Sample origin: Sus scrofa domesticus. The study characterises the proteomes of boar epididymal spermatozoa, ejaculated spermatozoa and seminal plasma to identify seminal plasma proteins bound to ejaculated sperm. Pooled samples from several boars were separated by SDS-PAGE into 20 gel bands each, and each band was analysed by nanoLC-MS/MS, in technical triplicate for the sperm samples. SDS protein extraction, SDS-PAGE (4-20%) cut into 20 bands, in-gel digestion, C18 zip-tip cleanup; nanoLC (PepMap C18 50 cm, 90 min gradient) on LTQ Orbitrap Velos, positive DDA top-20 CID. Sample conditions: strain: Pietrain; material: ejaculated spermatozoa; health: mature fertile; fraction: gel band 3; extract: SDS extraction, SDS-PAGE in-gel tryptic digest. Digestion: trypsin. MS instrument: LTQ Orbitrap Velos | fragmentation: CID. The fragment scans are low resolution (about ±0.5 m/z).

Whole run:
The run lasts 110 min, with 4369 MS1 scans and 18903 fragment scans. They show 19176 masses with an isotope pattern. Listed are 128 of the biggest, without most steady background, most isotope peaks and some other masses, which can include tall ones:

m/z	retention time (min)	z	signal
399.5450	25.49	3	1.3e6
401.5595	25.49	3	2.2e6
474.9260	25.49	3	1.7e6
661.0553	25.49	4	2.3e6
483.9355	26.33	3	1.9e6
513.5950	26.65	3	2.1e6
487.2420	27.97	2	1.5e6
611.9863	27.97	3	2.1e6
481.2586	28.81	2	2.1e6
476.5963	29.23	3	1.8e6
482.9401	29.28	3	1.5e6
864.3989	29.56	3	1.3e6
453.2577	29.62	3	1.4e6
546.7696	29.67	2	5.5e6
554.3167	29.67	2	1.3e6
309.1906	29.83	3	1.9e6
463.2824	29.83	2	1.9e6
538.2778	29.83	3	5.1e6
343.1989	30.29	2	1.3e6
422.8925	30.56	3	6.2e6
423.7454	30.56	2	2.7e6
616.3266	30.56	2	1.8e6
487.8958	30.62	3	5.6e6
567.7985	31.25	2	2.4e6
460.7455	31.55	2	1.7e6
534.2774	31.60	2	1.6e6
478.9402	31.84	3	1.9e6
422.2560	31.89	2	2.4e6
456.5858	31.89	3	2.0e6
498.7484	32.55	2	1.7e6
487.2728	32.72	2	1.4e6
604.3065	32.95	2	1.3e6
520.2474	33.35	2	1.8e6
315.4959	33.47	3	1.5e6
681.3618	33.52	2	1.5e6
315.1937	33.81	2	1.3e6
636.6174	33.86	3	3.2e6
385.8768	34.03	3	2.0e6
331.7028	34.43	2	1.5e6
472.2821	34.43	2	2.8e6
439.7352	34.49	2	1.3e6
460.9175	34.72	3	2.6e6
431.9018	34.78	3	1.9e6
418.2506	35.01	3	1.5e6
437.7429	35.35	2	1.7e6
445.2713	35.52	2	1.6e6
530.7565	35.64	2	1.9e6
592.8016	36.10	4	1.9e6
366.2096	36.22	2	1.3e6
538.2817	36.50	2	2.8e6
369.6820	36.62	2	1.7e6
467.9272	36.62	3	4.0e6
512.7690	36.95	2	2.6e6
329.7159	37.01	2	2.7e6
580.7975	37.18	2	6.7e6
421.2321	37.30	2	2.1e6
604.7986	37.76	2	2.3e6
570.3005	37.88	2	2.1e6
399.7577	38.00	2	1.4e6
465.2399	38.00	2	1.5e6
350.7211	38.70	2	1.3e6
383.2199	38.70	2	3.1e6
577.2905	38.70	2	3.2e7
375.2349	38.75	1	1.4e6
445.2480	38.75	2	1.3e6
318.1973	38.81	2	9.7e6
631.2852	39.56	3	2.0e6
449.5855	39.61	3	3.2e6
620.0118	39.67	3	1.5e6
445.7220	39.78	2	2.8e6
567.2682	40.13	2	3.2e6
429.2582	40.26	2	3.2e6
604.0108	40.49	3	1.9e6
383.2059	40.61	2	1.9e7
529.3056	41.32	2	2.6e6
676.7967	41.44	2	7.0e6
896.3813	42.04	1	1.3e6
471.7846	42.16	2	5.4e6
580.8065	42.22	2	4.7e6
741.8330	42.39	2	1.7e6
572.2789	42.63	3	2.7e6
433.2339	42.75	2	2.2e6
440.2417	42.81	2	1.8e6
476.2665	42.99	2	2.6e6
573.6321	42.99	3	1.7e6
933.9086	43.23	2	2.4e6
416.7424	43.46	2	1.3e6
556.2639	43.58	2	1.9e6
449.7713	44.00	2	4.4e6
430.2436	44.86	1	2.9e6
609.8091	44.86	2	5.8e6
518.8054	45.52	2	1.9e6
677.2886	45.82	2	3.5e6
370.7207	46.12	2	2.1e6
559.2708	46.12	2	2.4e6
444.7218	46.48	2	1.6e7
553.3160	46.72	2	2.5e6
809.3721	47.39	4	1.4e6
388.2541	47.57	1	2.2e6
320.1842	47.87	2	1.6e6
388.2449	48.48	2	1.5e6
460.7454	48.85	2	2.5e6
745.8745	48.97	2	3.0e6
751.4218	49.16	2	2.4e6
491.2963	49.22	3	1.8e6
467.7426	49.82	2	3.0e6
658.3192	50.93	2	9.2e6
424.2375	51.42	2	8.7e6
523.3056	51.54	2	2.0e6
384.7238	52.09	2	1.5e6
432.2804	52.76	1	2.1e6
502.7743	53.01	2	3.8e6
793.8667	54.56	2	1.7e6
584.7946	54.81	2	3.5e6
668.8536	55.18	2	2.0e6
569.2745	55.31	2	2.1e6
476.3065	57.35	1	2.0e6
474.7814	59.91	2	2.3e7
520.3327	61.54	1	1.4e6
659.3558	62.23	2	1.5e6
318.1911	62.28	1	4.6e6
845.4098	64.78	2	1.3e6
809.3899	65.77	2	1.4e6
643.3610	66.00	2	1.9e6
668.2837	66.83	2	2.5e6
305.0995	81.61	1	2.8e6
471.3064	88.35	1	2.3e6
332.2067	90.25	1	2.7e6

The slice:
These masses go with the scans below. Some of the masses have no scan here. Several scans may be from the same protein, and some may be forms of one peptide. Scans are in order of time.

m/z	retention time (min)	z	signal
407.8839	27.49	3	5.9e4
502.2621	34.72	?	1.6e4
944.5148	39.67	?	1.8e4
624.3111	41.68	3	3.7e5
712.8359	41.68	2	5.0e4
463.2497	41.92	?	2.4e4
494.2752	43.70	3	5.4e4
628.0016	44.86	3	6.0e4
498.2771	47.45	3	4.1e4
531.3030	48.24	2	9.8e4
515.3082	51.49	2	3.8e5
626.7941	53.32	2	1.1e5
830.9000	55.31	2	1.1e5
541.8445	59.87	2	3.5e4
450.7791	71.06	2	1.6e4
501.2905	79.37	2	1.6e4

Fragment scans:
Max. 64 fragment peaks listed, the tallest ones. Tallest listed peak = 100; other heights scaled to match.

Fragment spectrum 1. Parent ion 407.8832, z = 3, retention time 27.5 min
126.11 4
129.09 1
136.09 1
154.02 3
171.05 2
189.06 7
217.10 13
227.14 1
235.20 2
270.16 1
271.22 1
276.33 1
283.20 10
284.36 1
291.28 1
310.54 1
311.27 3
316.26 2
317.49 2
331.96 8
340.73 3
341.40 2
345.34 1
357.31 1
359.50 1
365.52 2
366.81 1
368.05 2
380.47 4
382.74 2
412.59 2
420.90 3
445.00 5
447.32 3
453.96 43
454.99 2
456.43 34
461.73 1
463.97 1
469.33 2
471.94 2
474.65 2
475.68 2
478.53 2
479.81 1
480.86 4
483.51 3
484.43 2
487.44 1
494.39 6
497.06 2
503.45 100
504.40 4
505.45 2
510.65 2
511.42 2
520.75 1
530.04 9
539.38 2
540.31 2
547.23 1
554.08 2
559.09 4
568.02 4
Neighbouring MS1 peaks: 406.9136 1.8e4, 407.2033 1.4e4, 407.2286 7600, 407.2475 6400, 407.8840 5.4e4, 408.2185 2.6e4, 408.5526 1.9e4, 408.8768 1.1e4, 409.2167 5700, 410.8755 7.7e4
Peak annotations:
189.06  a2
217.10  b2
316.26  b3
331.96  y5-H2O(2+)
340.73  y5(2+)
453.96  y7(2+)
456.43  b8(2+)
503.45  y8(2+)
568.02  y9(2+)
Best hit: SEVPEEKLYK - very high

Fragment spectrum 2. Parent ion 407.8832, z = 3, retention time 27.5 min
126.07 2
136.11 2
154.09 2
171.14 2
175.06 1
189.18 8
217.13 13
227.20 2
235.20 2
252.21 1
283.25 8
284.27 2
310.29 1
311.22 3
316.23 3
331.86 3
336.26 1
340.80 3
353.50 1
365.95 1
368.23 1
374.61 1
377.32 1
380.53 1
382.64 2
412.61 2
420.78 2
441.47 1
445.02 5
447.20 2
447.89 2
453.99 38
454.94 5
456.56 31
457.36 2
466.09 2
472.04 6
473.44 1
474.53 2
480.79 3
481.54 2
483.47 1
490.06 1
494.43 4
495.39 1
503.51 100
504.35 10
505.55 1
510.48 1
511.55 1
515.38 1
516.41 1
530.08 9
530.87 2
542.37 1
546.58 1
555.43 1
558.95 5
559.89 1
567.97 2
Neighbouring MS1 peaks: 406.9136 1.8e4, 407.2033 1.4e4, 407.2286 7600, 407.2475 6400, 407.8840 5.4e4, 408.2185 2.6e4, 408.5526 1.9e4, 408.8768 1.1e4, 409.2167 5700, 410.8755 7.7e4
Same precursor as scan 1 and at about the same time. Recurring here: scan 1's b2, b3, b8(2+), y5(2+), y7(2+), y8(2+) and y9(2+).
Peak annotations:
136.11  imm(Y)
189.18  a2
217.13  b2
316.23  b3
340.80  y5(2+)
453.99  y7(2+)
456.56  b8(2+)
503.51  y8(2+)
530.08  b9-NH3(2+)
567.97  y9(2+)
Best hit: SEVPEEKLYK - high

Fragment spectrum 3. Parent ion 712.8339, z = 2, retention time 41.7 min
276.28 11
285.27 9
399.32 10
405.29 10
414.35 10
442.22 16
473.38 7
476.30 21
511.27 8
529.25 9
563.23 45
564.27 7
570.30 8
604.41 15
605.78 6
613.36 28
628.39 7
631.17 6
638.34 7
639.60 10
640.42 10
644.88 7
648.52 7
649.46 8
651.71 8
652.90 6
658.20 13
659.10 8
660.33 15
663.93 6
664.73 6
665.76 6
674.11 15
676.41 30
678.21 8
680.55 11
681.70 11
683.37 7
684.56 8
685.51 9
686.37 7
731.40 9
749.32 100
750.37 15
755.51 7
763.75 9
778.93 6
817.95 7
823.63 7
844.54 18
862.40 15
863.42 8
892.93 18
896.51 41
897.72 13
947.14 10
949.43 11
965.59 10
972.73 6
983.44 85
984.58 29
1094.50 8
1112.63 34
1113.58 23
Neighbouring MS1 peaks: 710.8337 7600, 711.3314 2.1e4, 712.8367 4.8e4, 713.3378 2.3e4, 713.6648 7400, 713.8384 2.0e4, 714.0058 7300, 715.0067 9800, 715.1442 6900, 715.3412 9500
Peak annotations:
276.28  y2
285.27  a4
405.29  y3
442.22  b5
476.30  y4
511.27  b6-H2O
529.25  b6
563.23  y5
564.27  y5 isotope
604.41  y11-H2O(2+)
613.36  y11(2+)
676.41  b7
684.56  y13(2+)
749.32  y7
750.37  y7 isotope
862.40  b9
863.42  b9 isotope
896.51  y8
949.43  b10
983.44  y9
984.58  y9 isotope
1094.50  y10-H2O
1112.63  y10
1113.58  y10 isotope
Best hit: GAALESFGESAETR - very high

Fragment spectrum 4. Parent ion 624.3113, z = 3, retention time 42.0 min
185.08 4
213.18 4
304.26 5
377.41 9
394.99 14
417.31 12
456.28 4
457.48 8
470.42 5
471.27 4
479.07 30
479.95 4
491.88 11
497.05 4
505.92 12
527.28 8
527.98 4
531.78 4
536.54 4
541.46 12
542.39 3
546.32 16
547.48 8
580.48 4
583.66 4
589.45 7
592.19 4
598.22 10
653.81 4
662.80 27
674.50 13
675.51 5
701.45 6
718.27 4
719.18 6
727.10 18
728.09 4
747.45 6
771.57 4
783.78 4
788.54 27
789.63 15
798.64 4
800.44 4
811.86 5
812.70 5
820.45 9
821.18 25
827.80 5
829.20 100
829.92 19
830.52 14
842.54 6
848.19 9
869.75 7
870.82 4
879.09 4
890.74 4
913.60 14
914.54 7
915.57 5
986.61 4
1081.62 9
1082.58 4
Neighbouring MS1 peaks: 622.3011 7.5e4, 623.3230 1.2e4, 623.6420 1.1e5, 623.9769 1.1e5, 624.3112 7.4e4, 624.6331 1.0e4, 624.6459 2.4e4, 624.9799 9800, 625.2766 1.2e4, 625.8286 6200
Peak annotations:
479.07  y8(2+) or b13-H2O(3+)
598.22  b11(2+)
662.80  b12(2+)
727.10  b13(2+)
Best hit: [Gln->pyro-Glu]-QKKHHNTGPALEQEDR - high

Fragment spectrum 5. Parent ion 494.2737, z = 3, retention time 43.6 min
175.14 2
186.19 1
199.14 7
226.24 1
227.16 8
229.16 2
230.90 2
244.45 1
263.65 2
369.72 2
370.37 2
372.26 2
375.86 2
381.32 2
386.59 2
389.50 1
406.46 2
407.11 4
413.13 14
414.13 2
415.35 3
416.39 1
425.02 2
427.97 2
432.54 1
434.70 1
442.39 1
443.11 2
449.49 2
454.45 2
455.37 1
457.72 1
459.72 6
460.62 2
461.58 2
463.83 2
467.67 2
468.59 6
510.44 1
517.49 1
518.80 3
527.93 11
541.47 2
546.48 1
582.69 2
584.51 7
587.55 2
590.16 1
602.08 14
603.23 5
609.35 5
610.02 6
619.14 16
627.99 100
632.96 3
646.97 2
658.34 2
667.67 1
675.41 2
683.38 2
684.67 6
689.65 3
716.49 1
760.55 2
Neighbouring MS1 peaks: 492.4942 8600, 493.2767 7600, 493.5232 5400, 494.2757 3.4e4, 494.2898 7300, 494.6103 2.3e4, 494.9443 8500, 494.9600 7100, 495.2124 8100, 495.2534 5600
Peak annotations:
199.14  a2
227.16  b2
263.65  y4(2+)
372.26  b7(2+)
413.13  y3 or y7(2+)
527.93  y9(2+)
584.51  y10(2+)
619.14  y11-H2O(2+) or y11-NH3(2+)
627.99  y11(2+)
Best hit: LLSLTQSPDLHTR - very high

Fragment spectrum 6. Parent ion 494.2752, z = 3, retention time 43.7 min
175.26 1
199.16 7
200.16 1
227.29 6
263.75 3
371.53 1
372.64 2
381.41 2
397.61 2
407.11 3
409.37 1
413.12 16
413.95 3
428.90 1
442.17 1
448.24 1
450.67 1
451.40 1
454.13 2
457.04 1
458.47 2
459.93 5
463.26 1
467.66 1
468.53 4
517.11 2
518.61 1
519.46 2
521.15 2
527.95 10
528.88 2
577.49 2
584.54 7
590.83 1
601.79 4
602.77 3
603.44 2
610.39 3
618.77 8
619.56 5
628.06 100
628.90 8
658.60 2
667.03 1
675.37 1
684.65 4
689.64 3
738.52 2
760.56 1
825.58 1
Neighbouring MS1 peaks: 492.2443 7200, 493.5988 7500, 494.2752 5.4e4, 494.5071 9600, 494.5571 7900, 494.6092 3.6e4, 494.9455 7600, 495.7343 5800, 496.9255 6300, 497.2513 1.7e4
Same precursor as scan 5 and at about the same time. Recurring here: that scan's b2, y4(2+), y9(2+), y10(2+) and y11(2+).
Peak annotations:
199.16  a2
227.29  b2
263.75  y4(2+)
413.12  y3 or y7(2+)
527.95  y9(2+)
584.54  y10(2+)
618.77  y11-H2O(2+)
628.06  y11(2+)
684.65  y12(2+)
738.52  y6
Best hit: LLSLTQSPDLHTR - very high

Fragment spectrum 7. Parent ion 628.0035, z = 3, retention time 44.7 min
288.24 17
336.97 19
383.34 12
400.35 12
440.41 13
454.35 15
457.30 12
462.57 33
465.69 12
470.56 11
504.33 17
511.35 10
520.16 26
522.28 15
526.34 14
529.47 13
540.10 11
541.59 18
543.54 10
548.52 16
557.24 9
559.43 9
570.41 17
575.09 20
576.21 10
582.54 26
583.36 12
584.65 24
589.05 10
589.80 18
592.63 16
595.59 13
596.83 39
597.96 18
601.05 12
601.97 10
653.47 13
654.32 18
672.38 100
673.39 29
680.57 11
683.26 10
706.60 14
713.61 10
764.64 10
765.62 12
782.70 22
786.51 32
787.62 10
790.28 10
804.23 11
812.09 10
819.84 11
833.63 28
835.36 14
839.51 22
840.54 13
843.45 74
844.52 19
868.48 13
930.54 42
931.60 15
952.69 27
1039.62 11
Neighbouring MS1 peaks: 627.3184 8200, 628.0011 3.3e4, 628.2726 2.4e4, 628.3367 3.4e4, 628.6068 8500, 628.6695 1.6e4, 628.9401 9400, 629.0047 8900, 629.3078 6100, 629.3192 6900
Peak annotations:
457.30  b4
504.33  y4
522.28  y10(2+)
596.83  b12-H2O(2+)
653.47  b6
654.32  b13(2+) or y6-H2O
672.38  y6
673.39  y6 isotope
713.61  y14(2+)
786.51  y7
787.62  y7 isotope
804.23  b16(2+)
839.51  b8
840.54  b8 isotope
843.45  y8
844.52  y8 isotope
868.48  b17(2+)
930.54  y9
931.60  y9 isotope
952.69  b9
1039.62  b10
Best hit: LKTNPVEGLSGNPADLEK - very high

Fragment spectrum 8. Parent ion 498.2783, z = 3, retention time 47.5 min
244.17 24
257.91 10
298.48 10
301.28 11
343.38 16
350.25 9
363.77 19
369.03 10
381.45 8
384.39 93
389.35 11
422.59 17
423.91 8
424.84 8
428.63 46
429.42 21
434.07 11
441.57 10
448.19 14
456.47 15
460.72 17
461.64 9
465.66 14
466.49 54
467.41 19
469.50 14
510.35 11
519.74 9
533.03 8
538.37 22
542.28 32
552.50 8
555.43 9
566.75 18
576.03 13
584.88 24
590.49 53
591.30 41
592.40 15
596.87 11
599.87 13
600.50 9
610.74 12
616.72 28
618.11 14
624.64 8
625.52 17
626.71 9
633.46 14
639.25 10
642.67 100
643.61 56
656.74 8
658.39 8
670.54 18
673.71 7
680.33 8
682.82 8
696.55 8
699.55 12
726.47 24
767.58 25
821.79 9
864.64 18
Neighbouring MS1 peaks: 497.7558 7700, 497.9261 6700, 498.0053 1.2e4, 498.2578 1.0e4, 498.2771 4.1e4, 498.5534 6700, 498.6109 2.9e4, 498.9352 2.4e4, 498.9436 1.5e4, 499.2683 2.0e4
Peak annotations:
244.17  y2
301.28  b2
343.38  y3
363.77  b6(2+)
384.39  y7(2+)
456.47  y4
533.03  y10(2+)
542.28  b4
555.43  y5
576.03  b10(2+)
596.87  y11(2+)
625.52  b11(2+)
670.54  y6
726.47  b6
767.58  y7
Best hit: YHQIPSPDVLVPK - very high

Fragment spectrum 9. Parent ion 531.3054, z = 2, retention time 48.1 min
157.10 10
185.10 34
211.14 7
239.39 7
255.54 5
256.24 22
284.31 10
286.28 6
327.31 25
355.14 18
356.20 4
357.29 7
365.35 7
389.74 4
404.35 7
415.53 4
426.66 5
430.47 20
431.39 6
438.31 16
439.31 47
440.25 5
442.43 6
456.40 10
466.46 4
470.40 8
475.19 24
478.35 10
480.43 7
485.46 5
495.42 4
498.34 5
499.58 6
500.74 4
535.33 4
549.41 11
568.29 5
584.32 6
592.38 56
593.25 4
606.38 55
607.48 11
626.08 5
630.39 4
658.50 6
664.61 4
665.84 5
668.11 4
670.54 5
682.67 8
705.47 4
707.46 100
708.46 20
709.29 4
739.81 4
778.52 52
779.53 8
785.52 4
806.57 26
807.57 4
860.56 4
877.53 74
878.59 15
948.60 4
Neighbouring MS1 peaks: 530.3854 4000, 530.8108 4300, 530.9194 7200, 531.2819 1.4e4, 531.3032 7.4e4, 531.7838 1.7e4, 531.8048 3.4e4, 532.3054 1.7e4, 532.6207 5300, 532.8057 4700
Peak annotations:
157.10  a2
185.10  b2
256.24  b3
327.31  a4
365.35  y2
430.47  y8-H2O(2+)
438.31  b5-H2O
439.31  y8(2+)
456.40  b5
478.35  y3
495.42  b6-H2O
549.41  y4
584.32  b7
606.38  y5
607.48  y5 isotope
707.46  y6
708.46  y6 isotope
806.57  y7
807.57  y7 isotope
860.56  y8-NH3
877.53  y8
878.59  y8 isotope
948.60  y9
Best hit: LAAVTGAIW[Dioxidation]K - high

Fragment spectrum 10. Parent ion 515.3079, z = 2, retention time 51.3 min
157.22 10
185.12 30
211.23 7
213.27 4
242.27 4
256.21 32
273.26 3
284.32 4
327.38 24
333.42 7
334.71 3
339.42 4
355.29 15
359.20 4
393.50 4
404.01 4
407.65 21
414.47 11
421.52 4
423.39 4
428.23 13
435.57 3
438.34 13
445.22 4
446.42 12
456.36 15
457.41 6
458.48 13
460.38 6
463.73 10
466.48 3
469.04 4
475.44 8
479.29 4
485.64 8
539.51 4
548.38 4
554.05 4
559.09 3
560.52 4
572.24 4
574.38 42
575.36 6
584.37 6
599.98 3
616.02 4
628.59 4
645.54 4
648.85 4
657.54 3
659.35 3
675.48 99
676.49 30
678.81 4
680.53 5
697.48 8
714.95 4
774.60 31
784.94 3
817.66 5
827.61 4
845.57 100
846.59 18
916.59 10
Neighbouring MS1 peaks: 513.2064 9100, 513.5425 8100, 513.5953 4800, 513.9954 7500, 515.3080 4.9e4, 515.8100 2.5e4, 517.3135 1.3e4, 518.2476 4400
Relative to scan 9, this peptide measures about 31.99 Da lighter. Recurring here: scan 9's b2, b3, b5 and b7. Shifted by that mass: that scan's y3 to 446.42, y5 to 574.38, y6 to 675.48, y7 to 774.60, y8 to 845.57.
Peak annotations:
157.22  a2
185.12  b2
256.21  b3
327.38  a4
355.29  b4
414.47  y8-H2O(2+)
438.34  b5-H2O
446.42  y3
456.36  b5
457.41  b5 isotope
574.38  y5
575.36  y5 isotope
584.37  b7
675.48  y6
676.49  y6 isotope
697.48  b8
774.60  y7
827.61  y8-H2O
845.57  y8
846.59  y8 isotope
916.59  y9
Best hit: LAAVTGAIWK - very high

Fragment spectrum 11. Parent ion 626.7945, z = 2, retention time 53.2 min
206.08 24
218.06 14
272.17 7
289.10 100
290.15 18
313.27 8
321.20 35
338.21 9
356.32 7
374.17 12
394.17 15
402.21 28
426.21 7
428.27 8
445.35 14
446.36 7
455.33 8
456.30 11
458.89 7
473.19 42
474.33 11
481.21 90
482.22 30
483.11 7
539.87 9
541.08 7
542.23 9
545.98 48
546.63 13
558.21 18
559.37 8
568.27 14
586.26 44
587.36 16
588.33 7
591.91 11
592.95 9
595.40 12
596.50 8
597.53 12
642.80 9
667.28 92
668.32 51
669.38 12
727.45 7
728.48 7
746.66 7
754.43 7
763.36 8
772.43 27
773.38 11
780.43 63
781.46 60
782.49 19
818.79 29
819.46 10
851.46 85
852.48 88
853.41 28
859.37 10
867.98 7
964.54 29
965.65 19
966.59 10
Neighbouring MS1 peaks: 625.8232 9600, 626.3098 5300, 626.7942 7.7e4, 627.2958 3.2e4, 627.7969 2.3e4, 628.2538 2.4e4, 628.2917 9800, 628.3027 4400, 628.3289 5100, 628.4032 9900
Peak annotations:
218.06  b2
289.10  b3
374.17  a4
394.17  y3
402.21  b4
426.21  y7(2+)
473.19  b5
474.33  b5 isotope
481.21  y4
482.22  y4 isotope
568.27  b6-H2O
586.26  b6
587.36  b6 isotope
667.28  y5
668.32  y5 isotope
754.43  b7-H2O
763.36  y6-NH3
772.43  b7
773.38  b7 isotope
780.43  y6
851.46  y7
859.37  b8
964.54  y8
965.65  y8 isotope
Best hit: C[Carbamidomethyl]GALALWSC[Carbamidomethyl]SK - very high

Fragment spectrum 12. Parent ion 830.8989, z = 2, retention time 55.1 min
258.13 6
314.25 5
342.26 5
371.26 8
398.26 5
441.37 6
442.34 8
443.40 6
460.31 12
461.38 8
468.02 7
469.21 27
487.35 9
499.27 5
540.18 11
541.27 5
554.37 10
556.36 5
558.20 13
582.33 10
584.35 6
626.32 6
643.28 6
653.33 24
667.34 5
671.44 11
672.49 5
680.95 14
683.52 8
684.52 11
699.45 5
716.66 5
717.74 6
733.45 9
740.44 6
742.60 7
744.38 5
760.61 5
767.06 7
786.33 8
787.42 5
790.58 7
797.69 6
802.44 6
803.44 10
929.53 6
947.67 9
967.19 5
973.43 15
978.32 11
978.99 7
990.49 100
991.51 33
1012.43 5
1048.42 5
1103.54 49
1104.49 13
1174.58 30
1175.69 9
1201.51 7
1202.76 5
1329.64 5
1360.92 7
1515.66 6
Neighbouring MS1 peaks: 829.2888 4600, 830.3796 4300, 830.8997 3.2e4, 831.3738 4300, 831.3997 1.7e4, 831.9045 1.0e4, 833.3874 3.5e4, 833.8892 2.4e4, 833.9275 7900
Peak annotations:
314.25  y3-H2O
442.34  y4-H2O
460.31  y4
469.21  b5-H2O
487.35  b5
540.18  b6-H2O
556.36  y5-NH3
558.20  b6
653.33  b7-H2O
671.44  b7
672.49  b7 isotope
680.95  y11(2+)
733.45  y6
803.44  a8
973.43  y8-NH3
990.49  y8
991.51  y8 isotope
1103.54  y9
1104.49  y9 isotope
1174.58  y10
1175.69  y10 isotope
1201.51  b11
1329.64  b12
Best hit: ASAAWALC[Carbamidomethyl]PC[Carbamidomethyl]IQNAK - very high

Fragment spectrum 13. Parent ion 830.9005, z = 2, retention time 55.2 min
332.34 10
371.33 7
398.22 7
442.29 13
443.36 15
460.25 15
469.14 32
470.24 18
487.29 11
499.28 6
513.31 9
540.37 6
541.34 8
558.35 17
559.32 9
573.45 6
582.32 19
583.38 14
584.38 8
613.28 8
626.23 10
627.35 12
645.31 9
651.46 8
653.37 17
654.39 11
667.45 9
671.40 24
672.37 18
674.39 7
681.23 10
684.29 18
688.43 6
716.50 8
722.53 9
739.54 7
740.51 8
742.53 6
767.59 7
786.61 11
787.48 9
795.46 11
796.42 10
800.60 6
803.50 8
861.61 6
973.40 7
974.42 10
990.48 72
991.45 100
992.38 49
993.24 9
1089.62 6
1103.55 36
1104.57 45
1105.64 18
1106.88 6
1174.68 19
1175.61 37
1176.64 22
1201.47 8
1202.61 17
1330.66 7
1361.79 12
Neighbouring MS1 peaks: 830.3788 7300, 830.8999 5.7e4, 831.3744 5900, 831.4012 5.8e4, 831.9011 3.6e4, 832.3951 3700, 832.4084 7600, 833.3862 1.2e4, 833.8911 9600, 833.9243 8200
Same precursor as scan 12 and at about the same time. Recurring here: scan 12's b5, b6, b7, b11, y4, y8, y9 and y10.
Peak annotations:
332.34  y3
442.29  y4-H2O
443.36  y4-NH3
460.25  y4
469.14  b5-H2O
487.29  b5
540.37  b6-H2O
558.35  b6
573.45  y5
653.37  b7-H2O
671.40  b7
716.50  y12(2+)
786.61  y14-H2O(2+)
795.46  y14(2+)
803.50  a8
973.40  y8-NH3
990.48  y8
1103.55  y9
1174.68  y10
1201.47  b11
Best hit: ASAAWALC[Carbamidomethyl]PC[Carbamidomethyl]IQNAK - very high

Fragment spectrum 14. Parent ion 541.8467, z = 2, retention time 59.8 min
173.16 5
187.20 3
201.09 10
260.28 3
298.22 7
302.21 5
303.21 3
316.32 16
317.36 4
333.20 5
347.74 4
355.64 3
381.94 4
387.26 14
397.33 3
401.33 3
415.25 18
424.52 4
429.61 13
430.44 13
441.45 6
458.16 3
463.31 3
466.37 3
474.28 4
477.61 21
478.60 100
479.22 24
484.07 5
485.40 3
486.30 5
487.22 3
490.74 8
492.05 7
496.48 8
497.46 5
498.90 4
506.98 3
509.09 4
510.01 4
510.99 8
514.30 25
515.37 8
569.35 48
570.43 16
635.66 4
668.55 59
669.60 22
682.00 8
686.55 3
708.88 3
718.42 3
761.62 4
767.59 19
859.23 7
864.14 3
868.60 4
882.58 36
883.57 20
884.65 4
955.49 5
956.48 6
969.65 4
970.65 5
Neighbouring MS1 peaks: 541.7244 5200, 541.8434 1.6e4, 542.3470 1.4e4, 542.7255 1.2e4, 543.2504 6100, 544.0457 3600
Peak annotations:
173.16  a2
201.09  b2
260.28  y2
298.22  b3-H2O
316.32  b3
387.26  a4
397.33  b4-H2O
415.25  b4
486.30  a5
514.30  b5
515.37  b5 isotope
569.35  y5
570.43  y5 isotope
668.55  y6
669.60  y6 isotope
767.59  y7
882.58  y8
883.57  y8 isotope
969.65  y9
Best hit: LSDVVPVILK - very high

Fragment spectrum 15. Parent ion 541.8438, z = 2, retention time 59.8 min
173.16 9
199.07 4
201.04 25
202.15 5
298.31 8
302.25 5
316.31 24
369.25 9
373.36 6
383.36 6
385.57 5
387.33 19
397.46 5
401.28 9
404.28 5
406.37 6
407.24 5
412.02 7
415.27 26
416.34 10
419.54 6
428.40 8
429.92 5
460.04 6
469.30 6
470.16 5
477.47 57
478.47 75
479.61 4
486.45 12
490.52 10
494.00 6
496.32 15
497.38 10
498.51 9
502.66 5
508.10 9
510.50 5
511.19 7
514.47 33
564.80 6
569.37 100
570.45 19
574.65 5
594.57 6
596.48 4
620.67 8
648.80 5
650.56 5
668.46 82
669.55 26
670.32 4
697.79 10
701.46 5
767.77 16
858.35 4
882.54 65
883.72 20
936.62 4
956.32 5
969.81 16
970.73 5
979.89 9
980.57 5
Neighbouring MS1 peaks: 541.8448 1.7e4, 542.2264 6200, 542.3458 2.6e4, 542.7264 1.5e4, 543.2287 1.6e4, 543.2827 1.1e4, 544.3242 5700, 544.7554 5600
The same precursor as scan 14 and at about the same time. The peaks in common include scan 14's b3, b4, b5, y5, y6, y7, y8 and y9.
Peak annotations:
173.16  a2
201.04  b2
298.31  b3-H2O
316.31  b3
373.36  y3
387.33  a4
415.27  b4
496.32  b5-H2O
514.47  b5
569.37  y5
570.45  y5 isotope
668.46  y6
669.55  y6 isotope
767.77  y7
882.54  y8
883.72  y8 isotope
936.62  b9
969.81  y9
970.73  y9 isotope
Best hit: LSDVVPVILK - very high

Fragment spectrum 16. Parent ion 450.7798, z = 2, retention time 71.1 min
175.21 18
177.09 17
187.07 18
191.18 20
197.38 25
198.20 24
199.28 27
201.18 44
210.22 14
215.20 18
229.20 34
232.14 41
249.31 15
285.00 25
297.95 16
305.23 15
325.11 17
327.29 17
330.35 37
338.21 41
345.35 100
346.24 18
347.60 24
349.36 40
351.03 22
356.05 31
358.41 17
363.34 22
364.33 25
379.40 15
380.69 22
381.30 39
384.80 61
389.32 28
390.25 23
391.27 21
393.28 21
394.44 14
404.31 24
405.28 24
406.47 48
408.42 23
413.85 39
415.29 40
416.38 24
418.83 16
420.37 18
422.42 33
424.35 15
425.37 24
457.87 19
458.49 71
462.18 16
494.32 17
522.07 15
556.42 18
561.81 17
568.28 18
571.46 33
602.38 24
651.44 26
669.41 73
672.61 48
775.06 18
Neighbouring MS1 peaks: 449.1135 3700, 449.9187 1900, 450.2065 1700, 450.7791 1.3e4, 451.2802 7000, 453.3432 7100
Peak annotations:
175.21  y1
201.18  a2
215.20  y2-NH3
229.20  b2
232.14  y2
327.29  y3-H2O
330.35  b3
345.35  y3
425.37  b4-H2O
458.49  y4
556.42  b5
571.46  y5
651.44  b6-H2O
669.41  b6
672.61  y6
Best hit: DLTLLLGR - very high

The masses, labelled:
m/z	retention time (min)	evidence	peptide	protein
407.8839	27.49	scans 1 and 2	SEVPEEKLYK	ATP2B4
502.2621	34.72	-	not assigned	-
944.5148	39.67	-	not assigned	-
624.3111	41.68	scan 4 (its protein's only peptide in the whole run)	[Gln->pyro-Glu]-QKKHHNTGPALEQEDR	non-specific serine/threonine protein kinase (A0A8D1UMA1) (rests on one peptide)
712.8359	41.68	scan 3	GAALESFGESAETR	Tubulin-specific chaperone D (A0A481B9W3)
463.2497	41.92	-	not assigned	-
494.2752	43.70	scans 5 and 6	LLSLTQSPDLHTR	Tubulin-specific chaperone D (A0A481B9W3)
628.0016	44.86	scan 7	LKTNPVEGLSGNPADLEK	ATP2B4
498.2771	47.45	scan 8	YHQIPSPDVLVPK	ATP2B4
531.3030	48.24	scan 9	LAAVTGAIW[Dioxidation]K	ODAD2
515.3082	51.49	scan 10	LAAVTGAIWK	ODAD2
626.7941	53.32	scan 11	C[Carbamidomethyl]GALALWSC[Carbamidomethyl]SK	ODAD2
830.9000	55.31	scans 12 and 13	ASAAWALC[Carbamidomethyl]PC[Carbamidomethyl]IQNAK	ODAD2
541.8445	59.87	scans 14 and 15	LSDVVPVILK	Tubulin-specific chaperone D (A0A481B9W3)
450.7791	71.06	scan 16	DLTLLLGR	Tubulin-specific chaperone D (A0A481B9W3)
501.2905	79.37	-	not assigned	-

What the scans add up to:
- Scans 1, 2, 7 and 8: 3 peptides of Calcium-transporting ATPase (ATP2B4, A0A8D1J944). These scans cover residues 58-75, 487-499 and 555-564 of its 1210 residues.
- Scans 3, 5, 6, 14, 15 and 16: 4 peptides of Tubulin-specific chaperone D (A0A481B9W3). These scans cover residues 32-45, 443-452, 612-624 and 888-895 of its 1198 residues.
- Scans 9, 10, 11, 12 and 13: 3 peptides of Outer dynein arm-docking complex subunit 2 (ODAD2, A0A480NQN9). These scans cover residues 614-624, 736-745 and 860-874 of its 1048 residues.